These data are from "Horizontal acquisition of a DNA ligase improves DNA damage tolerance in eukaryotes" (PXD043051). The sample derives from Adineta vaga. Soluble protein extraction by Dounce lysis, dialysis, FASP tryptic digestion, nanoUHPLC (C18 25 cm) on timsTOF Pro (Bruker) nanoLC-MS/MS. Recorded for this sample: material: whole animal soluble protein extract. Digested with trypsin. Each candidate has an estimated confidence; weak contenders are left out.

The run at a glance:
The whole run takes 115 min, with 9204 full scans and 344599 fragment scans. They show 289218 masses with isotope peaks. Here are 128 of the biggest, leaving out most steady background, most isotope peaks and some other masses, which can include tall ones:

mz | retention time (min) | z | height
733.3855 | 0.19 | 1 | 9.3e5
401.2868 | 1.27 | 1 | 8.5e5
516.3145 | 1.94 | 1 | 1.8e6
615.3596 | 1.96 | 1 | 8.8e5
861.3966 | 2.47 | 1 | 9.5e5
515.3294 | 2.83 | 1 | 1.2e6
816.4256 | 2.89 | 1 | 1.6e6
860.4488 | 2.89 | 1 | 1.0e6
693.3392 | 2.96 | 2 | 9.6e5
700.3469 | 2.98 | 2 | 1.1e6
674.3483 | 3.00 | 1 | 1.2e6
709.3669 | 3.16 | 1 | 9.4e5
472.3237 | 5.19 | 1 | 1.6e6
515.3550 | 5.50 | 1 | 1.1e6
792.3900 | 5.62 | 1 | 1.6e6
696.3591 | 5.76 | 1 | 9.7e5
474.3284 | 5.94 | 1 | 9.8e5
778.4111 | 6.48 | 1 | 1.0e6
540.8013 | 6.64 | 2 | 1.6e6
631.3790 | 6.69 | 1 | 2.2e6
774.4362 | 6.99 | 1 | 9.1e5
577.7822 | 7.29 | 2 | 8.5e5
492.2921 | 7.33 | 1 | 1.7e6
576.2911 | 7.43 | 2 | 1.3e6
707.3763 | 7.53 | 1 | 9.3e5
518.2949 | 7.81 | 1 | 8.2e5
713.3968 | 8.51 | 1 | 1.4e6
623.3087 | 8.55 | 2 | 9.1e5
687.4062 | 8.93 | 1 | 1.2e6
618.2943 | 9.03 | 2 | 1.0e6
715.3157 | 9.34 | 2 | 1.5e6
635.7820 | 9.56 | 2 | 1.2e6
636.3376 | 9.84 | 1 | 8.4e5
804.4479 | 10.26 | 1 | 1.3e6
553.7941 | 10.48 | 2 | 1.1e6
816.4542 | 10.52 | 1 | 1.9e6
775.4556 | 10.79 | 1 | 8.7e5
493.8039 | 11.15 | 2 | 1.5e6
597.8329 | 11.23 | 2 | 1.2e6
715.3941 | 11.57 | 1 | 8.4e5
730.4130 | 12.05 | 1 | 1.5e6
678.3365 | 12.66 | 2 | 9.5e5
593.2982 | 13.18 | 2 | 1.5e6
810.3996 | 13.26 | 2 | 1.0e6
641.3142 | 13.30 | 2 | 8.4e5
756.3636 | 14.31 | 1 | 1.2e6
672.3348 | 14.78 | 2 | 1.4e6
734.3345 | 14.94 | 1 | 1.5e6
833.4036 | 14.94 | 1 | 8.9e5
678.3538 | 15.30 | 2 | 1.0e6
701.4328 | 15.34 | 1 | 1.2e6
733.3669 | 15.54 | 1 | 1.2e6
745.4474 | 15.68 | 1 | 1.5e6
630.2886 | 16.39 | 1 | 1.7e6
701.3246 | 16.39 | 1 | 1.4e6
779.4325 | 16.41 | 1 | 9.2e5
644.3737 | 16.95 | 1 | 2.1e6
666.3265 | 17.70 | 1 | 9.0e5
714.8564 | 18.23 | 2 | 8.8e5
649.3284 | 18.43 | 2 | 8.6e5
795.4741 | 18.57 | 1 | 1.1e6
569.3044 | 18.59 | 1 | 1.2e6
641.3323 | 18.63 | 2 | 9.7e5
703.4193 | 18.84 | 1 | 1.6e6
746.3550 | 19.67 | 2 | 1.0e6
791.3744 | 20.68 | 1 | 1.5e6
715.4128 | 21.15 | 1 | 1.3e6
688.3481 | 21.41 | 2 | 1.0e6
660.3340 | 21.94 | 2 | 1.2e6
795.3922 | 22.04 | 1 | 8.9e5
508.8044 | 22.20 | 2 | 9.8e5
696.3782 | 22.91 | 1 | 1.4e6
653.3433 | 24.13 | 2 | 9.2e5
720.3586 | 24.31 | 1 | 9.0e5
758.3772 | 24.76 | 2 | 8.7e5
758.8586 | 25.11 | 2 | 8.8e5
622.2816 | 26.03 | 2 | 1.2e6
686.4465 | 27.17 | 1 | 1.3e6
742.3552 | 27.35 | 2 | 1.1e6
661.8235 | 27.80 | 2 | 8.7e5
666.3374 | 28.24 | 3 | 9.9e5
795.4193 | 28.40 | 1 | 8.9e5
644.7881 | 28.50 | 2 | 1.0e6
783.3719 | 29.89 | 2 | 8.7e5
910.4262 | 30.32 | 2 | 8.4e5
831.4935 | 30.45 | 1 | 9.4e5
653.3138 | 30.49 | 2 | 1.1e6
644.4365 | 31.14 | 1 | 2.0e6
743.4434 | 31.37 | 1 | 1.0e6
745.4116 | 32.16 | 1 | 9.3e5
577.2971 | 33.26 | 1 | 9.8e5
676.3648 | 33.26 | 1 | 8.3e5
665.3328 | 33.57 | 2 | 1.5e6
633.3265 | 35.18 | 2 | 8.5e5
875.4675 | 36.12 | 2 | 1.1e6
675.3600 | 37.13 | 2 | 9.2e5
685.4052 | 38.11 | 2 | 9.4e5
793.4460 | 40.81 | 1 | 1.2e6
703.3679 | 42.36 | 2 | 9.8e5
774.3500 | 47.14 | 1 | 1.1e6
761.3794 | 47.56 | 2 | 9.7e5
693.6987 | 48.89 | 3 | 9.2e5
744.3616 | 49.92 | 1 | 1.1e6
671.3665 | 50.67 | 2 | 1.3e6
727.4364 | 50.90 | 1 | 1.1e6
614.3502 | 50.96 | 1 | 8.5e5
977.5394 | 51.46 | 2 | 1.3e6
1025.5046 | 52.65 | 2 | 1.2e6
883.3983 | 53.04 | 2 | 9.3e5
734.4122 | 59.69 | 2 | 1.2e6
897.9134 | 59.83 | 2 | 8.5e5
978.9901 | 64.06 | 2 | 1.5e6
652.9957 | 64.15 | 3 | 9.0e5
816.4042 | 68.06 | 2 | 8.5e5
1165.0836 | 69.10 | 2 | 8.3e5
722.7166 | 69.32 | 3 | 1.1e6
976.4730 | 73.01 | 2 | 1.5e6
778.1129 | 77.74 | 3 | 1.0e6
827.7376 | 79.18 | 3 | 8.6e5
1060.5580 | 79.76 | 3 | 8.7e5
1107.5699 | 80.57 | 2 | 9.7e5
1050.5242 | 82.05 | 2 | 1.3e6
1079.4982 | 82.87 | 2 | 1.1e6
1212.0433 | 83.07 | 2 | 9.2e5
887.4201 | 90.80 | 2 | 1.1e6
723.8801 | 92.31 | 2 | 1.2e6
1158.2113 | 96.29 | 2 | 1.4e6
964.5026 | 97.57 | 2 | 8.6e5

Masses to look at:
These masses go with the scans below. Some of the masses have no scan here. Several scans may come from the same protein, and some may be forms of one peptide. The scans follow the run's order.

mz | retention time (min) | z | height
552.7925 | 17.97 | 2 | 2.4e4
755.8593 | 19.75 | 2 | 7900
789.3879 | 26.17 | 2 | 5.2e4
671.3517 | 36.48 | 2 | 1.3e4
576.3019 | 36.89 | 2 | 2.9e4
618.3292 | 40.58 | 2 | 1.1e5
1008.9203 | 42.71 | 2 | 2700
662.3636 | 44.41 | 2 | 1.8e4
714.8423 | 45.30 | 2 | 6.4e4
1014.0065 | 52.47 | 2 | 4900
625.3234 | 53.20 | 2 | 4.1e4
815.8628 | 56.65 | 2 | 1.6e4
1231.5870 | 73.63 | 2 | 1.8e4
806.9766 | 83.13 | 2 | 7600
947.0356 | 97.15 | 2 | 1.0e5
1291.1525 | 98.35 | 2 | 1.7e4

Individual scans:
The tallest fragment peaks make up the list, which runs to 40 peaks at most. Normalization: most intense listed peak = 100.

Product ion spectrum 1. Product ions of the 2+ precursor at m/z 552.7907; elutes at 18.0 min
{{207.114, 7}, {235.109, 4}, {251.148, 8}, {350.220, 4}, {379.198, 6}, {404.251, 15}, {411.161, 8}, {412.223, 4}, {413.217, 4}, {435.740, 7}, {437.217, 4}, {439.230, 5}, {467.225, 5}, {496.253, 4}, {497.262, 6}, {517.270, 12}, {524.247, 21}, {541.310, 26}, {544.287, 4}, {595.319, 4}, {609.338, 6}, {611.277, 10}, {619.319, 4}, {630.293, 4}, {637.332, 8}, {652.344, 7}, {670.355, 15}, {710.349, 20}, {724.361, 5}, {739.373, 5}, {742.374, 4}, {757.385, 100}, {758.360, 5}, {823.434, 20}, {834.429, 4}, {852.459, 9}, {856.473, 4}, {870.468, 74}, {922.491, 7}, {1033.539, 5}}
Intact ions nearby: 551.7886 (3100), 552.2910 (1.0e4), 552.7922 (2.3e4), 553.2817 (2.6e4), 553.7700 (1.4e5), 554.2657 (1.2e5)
Call: AYLSEHGLSK
Certainty: 99%
Protein: Dihydroorotase (EDS130_LOCUS7999, A0A813WY24, Adineta ricciae)
Peak identities:
207.114: a2
235.109: b2
379.198: y7(2+)
404.251: y4
411.161: int SEHG
435.740: y8(2+)
437.217: int EHGL
467.225: int LSEH
517.270: y9(2+)
541.310: y5
652.344: y6-H2O
670.355: y6
739.373: y7-H2O
757.385: y7
758.360: b7
852.459: y8-H2O
870.468: y8
1033.539: y9

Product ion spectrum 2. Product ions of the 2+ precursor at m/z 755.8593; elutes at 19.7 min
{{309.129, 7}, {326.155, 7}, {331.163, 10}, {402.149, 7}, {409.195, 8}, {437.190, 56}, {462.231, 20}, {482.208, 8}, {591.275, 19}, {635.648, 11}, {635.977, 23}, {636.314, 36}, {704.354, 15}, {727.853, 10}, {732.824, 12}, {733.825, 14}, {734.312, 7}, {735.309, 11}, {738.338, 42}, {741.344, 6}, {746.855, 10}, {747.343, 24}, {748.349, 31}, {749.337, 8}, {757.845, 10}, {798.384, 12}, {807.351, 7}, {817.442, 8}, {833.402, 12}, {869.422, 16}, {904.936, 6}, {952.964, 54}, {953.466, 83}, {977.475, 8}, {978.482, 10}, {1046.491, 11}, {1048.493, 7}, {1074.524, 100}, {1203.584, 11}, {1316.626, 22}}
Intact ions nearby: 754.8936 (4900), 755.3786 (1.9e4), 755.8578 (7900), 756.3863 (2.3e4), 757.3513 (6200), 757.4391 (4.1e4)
Call: GHNQPC(cam)LLEGTER
Certainty: 99%
Protein: Dihydroorotase (EDS130_LOCUS7999, A0A813WY24, Adineta ricciae)
Peak identities:
309.129: b3
409.195: a4
437.190: b4
462.231: y4
591.275: y5
704.354: y6
746.855: precursor-H2O(2+)
747.343: precursor-NH3(2+)
807.351: b7
817.442: y7
977.475: y8
978.482: y8 M+1
1074.524: y9
1316.626: y11

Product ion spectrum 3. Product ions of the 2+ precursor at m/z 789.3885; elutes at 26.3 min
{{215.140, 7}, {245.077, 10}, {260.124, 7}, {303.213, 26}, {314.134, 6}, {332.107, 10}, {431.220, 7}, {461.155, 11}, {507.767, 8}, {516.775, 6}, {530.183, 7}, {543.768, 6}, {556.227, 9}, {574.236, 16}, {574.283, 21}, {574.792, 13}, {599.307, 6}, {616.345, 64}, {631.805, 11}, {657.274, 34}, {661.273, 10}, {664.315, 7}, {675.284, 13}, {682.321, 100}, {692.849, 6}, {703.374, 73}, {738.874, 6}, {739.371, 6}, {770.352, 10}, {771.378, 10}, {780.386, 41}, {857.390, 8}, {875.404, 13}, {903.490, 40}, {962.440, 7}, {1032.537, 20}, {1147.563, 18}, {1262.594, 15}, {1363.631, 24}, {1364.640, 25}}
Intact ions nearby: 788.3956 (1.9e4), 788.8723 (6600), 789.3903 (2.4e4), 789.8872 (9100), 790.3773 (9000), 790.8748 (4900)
Call: TITDDELSSPTDKR
Certainty: 99%
Protein: Dihydroorotase (EDS130_LOCUS7999, A0A813WY24, Adineta ricciae)
Peak identities:
215.140: b2
245.077: int DE
303.213: y2
314.134: int PTD
431.220: b4
461.155: int TDDE
507.767: y9-H2O(2+)
516.775: y9(2+)
574.283: y10(2+)
599.307: y5-NH3
616.345: y5
631.805: y11(2+)
657.274: b6-H2O
675.284: b6
682.321: y12(2+)
703.374: y6
738.874: y13(2+)
739.371: y13(2+) M+1
770.352: b7-H2O
780.386: precursor-H2O(2+)
857.390: b8-H2O
875.404: b8
903.490: y8
962.440: b9
1032.537: y9
1147.563: y10
1262.594: y11
1363.631: y12
1364.640: y12 M+1

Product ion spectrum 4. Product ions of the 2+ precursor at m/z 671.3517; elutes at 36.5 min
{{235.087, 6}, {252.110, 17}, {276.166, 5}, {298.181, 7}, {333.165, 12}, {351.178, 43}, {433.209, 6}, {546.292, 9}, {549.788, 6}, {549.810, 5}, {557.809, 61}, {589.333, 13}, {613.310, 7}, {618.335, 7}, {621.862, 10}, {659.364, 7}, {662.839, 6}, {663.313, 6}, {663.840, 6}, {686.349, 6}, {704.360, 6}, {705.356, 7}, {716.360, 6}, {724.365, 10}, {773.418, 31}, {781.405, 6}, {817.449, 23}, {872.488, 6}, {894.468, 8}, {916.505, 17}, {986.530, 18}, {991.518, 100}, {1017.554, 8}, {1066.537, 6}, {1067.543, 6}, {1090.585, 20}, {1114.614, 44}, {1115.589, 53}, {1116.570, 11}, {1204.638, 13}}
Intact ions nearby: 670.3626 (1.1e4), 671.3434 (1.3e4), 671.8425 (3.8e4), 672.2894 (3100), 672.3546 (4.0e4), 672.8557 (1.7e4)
Call: HNVPGLYGIDTR
Certainty: 99%
Protein: Dihydroorotase (EDS130_LOCUS7999, A0A813WY24, Adineta ricciae)
Peak identities:
235.087: b2-NH3
252.110: b2
276.166: y2
333.165: b3-H2O
351.178: b3
618.335: b6
662.839: precursor-NH3(2+)
724.365: y6
781.405: b7
894.468: y8
991.518: y9
1066.537: b10
1067.543: b10 M+1
1090.585: y10
1204.638: y11
Probable co-eluting peptide: VQENVNLIEER (2+), giving y4 546.292, y6 773.418, y7 872.488, y8 986.530

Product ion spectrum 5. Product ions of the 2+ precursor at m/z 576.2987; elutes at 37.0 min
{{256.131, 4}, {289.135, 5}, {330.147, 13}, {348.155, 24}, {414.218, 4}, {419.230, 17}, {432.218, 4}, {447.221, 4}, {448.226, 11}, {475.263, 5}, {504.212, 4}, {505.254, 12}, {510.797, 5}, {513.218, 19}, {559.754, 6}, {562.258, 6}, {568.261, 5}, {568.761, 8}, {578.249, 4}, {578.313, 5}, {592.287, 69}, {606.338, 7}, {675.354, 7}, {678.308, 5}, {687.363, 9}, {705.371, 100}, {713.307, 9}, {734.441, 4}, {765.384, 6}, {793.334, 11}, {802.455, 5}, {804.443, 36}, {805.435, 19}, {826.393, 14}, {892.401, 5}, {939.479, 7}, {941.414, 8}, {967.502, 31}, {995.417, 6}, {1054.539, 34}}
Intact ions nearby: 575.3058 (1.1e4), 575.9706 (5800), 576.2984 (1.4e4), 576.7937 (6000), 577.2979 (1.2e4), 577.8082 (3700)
Call: PSYVLSGAAMR
Certainty: 99%
Protein: Dihydroorotase (EDS130_LOCUS7999, A0A813WY24, Adineta ricciae)
Peak identities:
289.135: y2-NH3
330.147: b3-H2O
348.155: b3
419.230: a4
447.221: b4
505.254: y5
592.287: y6
687.363: y7-H2O
705.371: y7
804.443: y8
967.502: y9
1054.539: y10

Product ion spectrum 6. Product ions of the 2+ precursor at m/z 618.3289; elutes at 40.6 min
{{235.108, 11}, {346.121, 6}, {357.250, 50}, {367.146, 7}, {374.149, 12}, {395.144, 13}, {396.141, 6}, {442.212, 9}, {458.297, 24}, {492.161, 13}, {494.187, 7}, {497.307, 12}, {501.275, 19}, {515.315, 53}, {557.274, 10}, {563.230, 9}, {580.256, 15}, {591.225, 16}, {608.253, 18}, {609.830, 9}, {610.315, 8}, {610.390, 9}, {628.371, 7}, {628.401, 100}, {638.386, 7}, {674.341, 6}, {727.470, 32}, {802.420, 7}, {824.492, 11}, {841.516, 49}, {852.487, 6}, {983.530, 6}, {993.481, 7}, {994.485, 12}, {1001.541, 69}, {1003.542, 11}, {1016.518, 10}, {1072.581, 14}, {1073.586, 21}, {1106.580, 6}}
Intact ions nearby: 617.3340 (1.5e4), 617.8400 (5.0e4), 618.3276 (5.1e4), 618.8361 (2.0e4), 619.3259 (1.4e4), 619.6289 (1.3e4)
Call: YAC(cam)NVLGTPIK
Certainty: 99%
Protein: Dihydroorotase (EDS130_LOCUS7999, A0A813WY24, Adineta ricciae)
Peak identities:
235.108: b2
357.250: y3
367.146: a3
374.149: int C(cam)NV
395.144: b3
458.297: y4
492.161: b4-NH3
497.307: y5-H2O
501.275: y9(2+)
515.315: y5
580.256: a5
591.225: b5-NH3
608.253: b5
610.390: y6-H2O
628.401: y6
727.470: y7
824.492: y8-NH3
841.516: y8
983.530: y9-H2O
1001.541: y9
1072.581: y10

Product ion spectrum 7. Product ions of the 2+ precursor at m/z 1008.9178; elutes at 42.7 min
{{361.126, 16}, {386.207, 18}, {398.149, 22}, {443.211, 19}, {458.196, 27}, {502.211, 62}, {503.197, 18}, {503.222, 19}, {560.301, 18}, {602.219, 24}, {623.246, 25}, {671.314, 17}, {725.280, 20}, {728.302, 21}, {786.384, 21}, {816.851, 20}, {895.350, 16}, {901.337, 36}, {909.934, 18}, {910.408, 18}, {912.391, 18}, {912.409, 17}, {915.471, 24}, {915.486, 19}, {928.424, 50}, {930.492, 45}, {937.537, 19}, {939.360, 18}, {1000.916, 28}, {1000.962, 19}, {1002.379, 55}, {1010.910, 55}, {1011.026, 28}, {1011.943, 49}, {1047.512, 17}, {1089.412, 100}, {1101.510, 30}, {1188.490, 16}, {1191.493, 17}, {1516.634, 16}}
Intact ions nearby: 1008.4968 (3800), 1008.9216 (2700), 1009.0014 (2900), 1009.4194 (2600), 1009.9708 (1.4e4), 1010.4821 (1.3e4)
Call: LNC(cam)NPETVSTDYDMSDR
Certainty: 99%
Protein: Dihydroorotase (EDS130_LOCUS7999, A0A813WY24, Adineta ricciae)
Peak identities:
502.211: b4
623.246: y5
728.302: b6
895.350: y15(2+)
901.337: y7
910.408: b8-H2O
928.424: b8
1002.379: y8
1089.412: y9
1188.490: y10

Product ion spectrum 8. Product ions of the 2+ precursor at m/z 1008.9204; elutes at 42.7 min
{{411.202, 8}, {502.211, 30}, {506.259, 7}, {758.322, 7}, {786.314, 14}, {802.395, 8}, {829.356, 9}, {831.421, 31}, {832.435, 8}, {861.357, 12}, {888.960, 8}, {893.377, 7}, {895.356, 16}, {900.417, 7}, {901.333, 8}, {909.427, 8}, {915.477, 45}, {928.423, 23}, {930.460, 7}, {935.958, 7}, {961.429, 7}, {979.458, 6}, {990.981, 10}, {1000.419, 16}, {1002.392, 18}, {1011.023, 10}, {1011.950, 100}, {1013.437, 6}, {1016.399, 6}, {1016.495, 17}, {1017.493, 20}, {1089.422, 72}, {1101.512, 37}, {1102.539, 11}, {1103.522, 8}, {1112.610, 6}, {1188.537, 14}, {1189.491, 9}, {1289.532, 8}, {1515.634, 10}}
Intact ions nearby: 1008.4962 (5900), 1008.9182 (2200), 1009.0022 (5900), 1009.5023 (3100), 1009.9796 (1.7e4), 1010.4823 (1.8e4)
The same precursor as scan 7 and at about the same time. Recurring here: that scan's b4, b8, y7, y8, y9 and y15(2+).
Call: LNC(cam)NPETVSTDYDMSDR
Certainty: 99%
Protein: Dihydroorotase (EDS130_LOCUS7999, A0A813WY24, Adineta ricciae)
Peak identities:
502.211: b4
758.322: y13(2+)
786.314: y6
829.356: b7
895.356: y15(2+)
901.333: y7
928.423: b8
1002.392: y8
1089.422: y9
1289.532: y11
1515.634: y13

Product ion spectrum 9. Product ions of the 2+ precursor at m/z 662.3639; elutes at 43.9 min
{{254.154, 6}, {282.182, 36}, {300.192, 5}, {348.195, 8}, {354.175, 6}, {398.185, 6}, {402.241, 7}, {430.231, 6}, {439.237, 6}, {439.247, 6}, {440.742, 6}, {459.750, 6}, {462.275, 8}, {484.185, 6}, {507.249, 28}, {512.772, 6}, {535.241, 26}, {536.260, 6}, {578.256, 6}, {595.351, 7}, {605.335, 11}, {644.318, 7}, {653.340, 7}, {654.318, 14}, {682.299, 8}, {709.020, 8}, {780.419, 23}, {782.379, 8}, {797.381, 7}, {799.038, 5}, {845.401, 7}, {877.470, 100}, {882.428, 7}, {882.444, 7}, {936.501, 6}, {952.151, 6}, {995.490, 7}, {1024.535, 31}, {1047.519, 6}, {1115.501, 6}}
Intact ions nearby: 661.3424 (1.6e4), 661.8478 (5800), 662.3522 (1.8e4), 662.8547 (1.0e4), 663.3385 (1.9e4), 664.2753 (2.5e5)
Call: VTVFPWNHPVK
Certainty: 90%
Protein: Dihydroorotase (EDS130_LOCUS7999, A0A813WY24, Adineta ricciae)
Peak identities:
282.182: b3-H2O
300.192: b3
348.195: int TVF
398.185: int PWN
439.237: y7(2+)
512.772: y8(2+)
535.241: int PWNH
780.419: y6
877.470: y7
1024.535: y8

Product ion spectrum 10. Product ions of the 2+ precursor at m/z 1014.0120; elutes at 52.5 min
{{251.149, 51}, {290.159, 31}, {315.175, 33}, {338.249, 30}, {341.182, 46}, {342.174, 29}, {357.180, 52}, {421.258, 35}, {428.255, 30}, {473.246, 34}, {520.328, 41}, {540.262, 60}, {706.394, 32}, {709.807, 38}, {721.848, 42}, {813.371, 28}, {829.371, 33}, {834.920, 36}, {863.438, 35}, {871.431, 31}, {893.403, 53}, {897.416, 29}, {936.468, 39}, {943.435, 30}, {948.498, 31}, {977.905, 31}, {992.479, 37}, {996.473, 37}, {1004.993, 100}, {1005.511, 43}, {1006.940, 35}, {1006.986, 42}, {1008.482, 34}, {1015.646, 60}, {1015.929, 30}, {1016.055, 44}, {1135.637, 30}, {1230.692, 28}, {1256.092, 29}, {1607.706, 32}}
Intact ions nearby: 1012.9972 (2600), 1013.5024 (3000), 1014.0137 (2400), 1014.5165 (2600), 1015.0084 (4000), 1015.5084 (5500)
Call: HLGIVGEC(cam)NVQYALNPSR
Certainty: 90%
Protein: Dihydroorotase (EDS130_LOCUS7999, A0A813WY24, Adineta ricciae)
Peak identities:
251.149: b2
290.159: b3-H2O
342.174: y3-NH3
421.258: b4
473.246: y4
520.328: b5
540.262: b10(2+)
706.394: b7
834.920: b15(2+)
936.468: y17-H2O(2+)
948.498: y8
1004.993: precursor-H2O(2+)
1005.511: precursor-NH3(2+)

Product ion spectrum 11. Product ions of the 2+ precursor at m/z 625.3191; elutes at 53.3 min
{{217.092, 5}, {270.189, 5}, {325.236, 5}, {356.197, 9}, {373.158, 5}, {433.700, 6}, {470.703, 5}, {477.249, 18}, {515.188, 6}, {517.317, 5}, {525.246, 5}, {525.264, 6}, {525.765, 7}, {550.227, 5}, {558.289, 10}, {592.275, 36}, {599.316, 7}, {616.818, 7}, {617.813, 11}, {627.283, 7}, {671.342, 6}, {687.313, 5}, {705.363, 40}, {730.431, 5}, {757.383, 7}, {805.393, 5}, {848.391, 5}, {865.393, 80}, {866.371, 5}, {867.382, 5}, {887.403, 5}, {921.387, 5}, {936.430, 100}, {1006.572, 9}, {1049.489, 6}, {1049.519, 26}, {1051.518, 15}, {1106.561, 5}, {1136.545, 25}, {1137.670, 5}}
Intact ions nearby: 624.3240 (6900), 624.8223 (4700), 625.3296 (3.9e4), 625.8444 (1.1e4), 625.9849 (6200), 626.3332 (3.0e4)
Call: LSIAC(cam)IDC(cam)GLK
Certainty: 50%
Runners-up: ISIAC(cam)IDC(cam)GLK [50%]
Leucine and isoleucine cannot be told apart here.
Protein: Dihydroorotase (EDS130_LOCUS7999, A0A813WY24, Adineta ricciae)
Peak identities, taking the likeliest candidate:
477.249: y4
525.264: y9(2+)
525.765: y9(2+) M+1
592.275: y5
705.363: y6
865.393: y7
936.430: y8
1049.519: y9
1136.545: y10

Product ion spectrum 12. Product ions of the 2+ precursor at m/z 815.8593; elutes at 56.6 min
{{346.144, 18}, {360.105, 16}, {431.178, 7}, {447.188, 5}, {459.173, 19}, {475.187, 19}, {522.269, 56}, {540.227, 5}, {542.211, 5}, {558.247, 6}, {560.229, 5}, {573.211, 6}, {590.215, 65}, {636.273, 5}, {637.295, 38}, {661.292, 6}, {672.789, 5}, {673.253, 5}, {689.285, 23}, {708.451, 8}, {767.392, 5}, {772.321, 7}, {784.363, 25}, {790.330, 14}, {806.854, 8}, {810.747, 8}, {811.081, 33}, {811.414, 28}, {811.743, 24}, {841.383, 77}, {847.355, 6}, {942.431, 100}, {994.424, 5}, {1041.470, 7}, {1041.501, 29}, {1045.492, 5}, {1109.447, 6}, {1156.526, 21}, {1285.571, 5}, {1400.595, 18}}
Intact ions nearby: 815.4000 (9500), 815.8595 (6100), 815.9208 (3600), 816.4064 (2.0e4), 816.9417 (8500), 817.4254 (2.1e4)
Call: MVDEDVTGFDPYSR
Certainty: 99%
Protein: Dihydroorotase (EDS130_LOCUS7999, A0A813WY24, Adineta ricciae)
Peak identities:
346.144: b3
360.105: int DED
447.188: a4
459.173: int VDED
475.187: b4
522.269: y4
590.215: b5
637.295: y5
689.285: b6
772.321: b7-H2O
784.363: y6
790.330: b7
806.854: precursor-H2O(2+)
841.383: y7
847.355: b8
942.431: y8
994.424: b9
1041.501: y9
1109.447: b10
1156.526: y10
1285.571: y11
1400.595: y12

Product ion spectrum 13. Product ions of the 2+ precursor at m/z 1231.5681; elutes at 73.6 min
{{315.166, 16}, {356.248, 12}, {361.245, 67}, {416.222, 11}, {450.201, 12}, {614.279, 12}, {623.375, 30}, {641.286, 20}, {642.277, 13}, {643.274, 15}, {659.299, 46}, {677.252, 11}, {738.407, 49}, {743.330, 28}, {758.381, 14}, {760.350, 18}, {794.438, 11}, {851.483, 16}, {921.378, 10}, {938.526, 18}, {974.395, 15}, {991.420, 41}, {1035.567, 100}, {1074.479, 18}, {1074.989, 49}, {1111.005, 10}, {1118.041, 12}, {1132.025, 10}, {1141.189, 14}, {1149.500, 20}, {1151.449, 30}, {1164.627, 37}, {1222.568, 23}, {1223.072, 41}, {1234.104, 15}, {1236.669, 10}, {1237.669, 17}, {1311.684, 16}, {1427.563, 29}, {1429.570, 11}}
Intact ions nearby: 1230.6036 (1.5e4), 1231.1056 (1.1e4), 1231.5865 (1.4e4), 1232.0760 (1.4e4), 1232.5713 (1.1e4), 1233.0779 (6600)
Call: NSITNETC(cam)AC(cam)FEPSLDYVTIK
Certainty: 99%
Protein: Dihydroorotase (EDS130_LOCUS7999, A0A813WY24, Adineta ricciae)
Peak identities:
315.166: b3
361.245: y3
416.222: b4
623.375: y5
641.286: b6-H2O
642.277: b6-NH3
659.299: b6
738.407: y6
743.330: b7-NH3
760.350: b7
851.483: y7
938.526: y8
974.395: b9-NH3
991.420: b9
1035.567: y9
1074.479: y18(2+)
1151.449: b10
1164.627: y10
1222.568: precursor-H2O(2+)
1223.072: precursor-NH3(2+)
1311.684: y11
1427.563: b12

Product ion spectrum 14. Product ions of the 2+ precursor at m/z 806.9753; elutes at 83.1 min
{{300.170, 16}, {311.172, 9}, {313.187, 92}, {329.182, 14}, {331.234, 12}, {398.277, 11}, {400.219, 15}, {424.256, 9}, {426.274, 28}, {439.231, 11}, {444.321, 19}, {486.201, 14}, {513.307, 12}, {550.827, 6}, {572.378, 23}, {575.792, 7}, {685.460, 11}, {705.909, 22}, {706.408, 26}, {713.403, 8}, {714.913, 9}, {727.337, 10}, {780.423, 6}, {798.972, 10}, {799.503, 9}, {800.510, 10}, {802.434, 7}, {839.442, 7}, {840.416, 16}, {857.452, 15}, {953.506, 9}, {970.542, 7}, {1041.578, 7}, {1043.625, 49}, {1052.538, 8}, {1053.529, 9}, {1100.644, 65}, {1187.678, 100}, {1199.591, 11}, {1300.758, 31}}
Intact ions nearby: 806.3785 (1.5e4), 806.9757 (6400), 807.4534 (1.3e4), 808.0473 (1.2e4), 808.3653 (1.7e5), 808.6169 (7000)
Call: ALQISGPFNLQLIAK
Certainty: 99%
Protein: Dihydroorotase (EDS130_LOCUS7999, A0A813WY24, Adineta ricciae)
Peak identities:
311.172: int QIS-H2O
313.187: b3
329.182: int QIS
331.234: y3
398.277: a4
426.274: b4
444.321: y4
513.307: b5
550.827: y10(2+)
572.378: y5
685.460: y6
705.909: y13-H2O(2+)
706.408: y13-NH3(2+)
713.403: int PFNLQL
714.913: y13(2+)
799.503: y7
1041.578: b10
1043.625: y9
1100.644: y10
1187.678: y11
1300.758: y12

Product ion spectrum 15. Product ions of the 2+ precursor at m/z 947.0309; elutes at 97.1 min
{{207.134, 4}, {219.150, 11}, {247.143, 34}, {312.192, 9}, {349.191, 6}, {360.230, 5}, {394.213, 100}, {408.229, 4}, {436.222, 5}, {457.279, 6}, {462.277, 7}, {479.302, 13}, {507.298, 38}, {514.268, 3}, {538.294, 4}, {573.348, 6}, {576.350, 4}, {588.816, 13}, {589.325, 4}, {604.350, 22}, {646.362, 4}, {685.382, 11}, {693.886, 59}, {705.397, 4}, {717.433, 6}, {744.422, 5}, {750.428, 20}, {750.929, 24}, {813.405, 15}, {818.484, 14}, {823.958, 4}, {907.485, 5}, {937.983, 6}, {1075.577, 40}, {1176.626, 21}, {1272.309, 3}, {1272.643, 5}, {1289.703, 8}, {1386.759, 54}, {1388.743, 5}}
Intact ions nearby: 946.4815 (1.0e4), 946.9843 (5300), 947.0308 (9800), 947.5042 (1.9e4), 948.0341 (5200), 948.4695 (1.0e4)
Call: VFFLPITPAYVEQ(deam)VIR
Certainty: 90%
Protein: Dihydroorotase (EDS130_LOCUS7999, A0A813WY24, Adineta ricciae)
Peak identities:
219.150: a2
247.143: b2
312.192: int PIT
394.213: b3
408.229: int FFL
479.302: a4
507.298: b4
538.294: y9(2+)
576.350: a5
588.816: y10(2+)
604.350: b5
685.382: y12-NH3(2+)
693.886: y12(2+)
717.433: b6
744.422: y6
750.428: y13(2+)
750.929: y13(2+) M+1
818.484: b7
823.958: y14(2+)
907.485: y7
1075.577: y9
1176.626: y10
1289.703: y11
1386.759: y12

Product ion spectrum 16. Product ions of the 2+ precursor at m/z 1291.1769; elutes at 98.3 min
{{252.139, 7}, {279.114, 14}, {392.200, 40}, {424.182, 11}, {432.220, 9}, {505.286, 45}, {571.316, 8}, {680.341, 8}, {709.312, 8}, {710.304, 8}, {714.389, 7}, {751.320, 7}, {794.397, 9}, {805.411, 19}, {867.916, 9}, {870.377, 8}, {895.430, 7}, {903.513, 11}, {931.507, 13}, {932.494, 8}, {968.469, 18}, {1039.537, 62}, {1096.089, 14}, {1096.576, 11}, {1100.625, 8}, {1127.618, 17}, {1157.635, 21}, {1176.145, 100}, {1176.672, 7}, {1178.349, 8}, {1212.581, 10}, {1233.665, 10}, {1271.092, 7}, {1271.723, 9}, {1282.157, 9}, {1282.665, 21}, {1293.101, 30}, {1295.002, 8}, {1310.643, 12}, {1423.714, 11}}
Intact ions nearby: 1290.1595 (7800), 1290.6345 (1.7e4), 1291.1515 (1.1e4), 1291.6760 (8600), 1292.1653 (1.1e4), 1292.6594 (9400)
Call: DNPPPGFSGLQTVLPLMLTAVNDGK
Certainty: 60%
Runners-up: other [40%]
Protein: a variant or close relative of Dihydroorotase (EDS130_LOCUS7999, A0A813WY24, Adineta ricciae), if the peptide is right
Peak identities:
424.182: b4
1233.665: y24(2+)
1271.723: y12
1282.157: precursor-H2O(2+)
1282.665: precursor-NH3(2+)
1310.643: b13
1423.714: b14
Probable co-eluting peptide: FMIIPESIIQLTDIYSNETINK (2+), giving b3 392.200, b4 505.286, y7 805.411, y8 968.469

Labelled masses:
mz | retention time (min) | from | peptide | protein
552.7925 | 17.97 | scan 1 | AYLSEHGLSK | Dihydroorotase (A0A813WY24)
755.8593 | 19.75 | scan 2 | GHNQPC(cam)LLEGTER | Dihydroorotase (A0A813WY24)
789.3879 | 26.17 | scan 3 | TITDDELSSPTDKR | Dihydroorotase (A0A813WY24)
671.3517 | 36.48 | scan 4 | HNVPGLYGIDTR | Dihydroorotase (A0A813WY24)
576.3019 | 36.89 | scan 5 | PSYVLSGAAMR | Dihydroorotase (A0A813WY24)
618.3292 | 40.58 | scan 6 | YAC(cam)NVLGTPIK | Dihydroorotase (A0A813WY24)
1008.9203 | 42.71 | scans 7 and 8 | LNC(cam)NPETVSTDYDMSDR | Dihydroorotase (A0A813WY24)
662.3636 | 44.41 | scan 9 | VTVFPWNHPVK | Dihydroorotase (A0A813WY24)
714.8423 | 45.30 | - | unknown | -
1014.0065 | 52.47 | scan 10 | HLGIVGEC(cam)NVQYALNPSR | Dihydroorotase (A0A813WY24)
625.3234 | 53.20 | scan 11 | LSIAC(cam)IDC(cam)GLK (I or L uncertain) | Dihydroorotase (A0A813WY24)
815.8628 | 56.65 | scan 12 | MVDEDVTGFDPYSR | Dihydroorotase (A0A813WY24)
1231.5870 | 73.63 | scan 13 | NSITNETC(cam)AC(cam)FEPSLDYVTIK | Dihydroorotase (A0A813WY24)
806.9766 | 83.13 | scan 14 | ALQISGPFNLQLIAK | Dihydroorotase (A0A813WY24)
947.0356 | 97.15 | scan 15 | VFFLPITPAYVEQ(deam)VIR | Dihydroorotase (A0A813WY24)
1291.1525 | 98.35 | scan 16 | DNPPPGFSGLQTVLPLMLTAVNDGK (uncertain) | a variant or close relative of Dihydroorotase (A0A813WY24), if the peptide is right

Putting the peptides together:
- Scans 1, 2, 3, 4, 5, 6, 7, 8, 9, 10, 11, 12, 13, 14 and 15: 14 peptides of Dihydroorotase (EDS130_LOCUS7999, A0A813WY24, Adineta ricciae). These scans cover residues 114-125, 179-189, 203-213, 279-291, 456-471, 503-513, 664-681, 726-746, 789-816, 981-997, 1099-1109, 1119-1128 and 1201-1215 of its 2211 residues. Scan 16 may belong here too.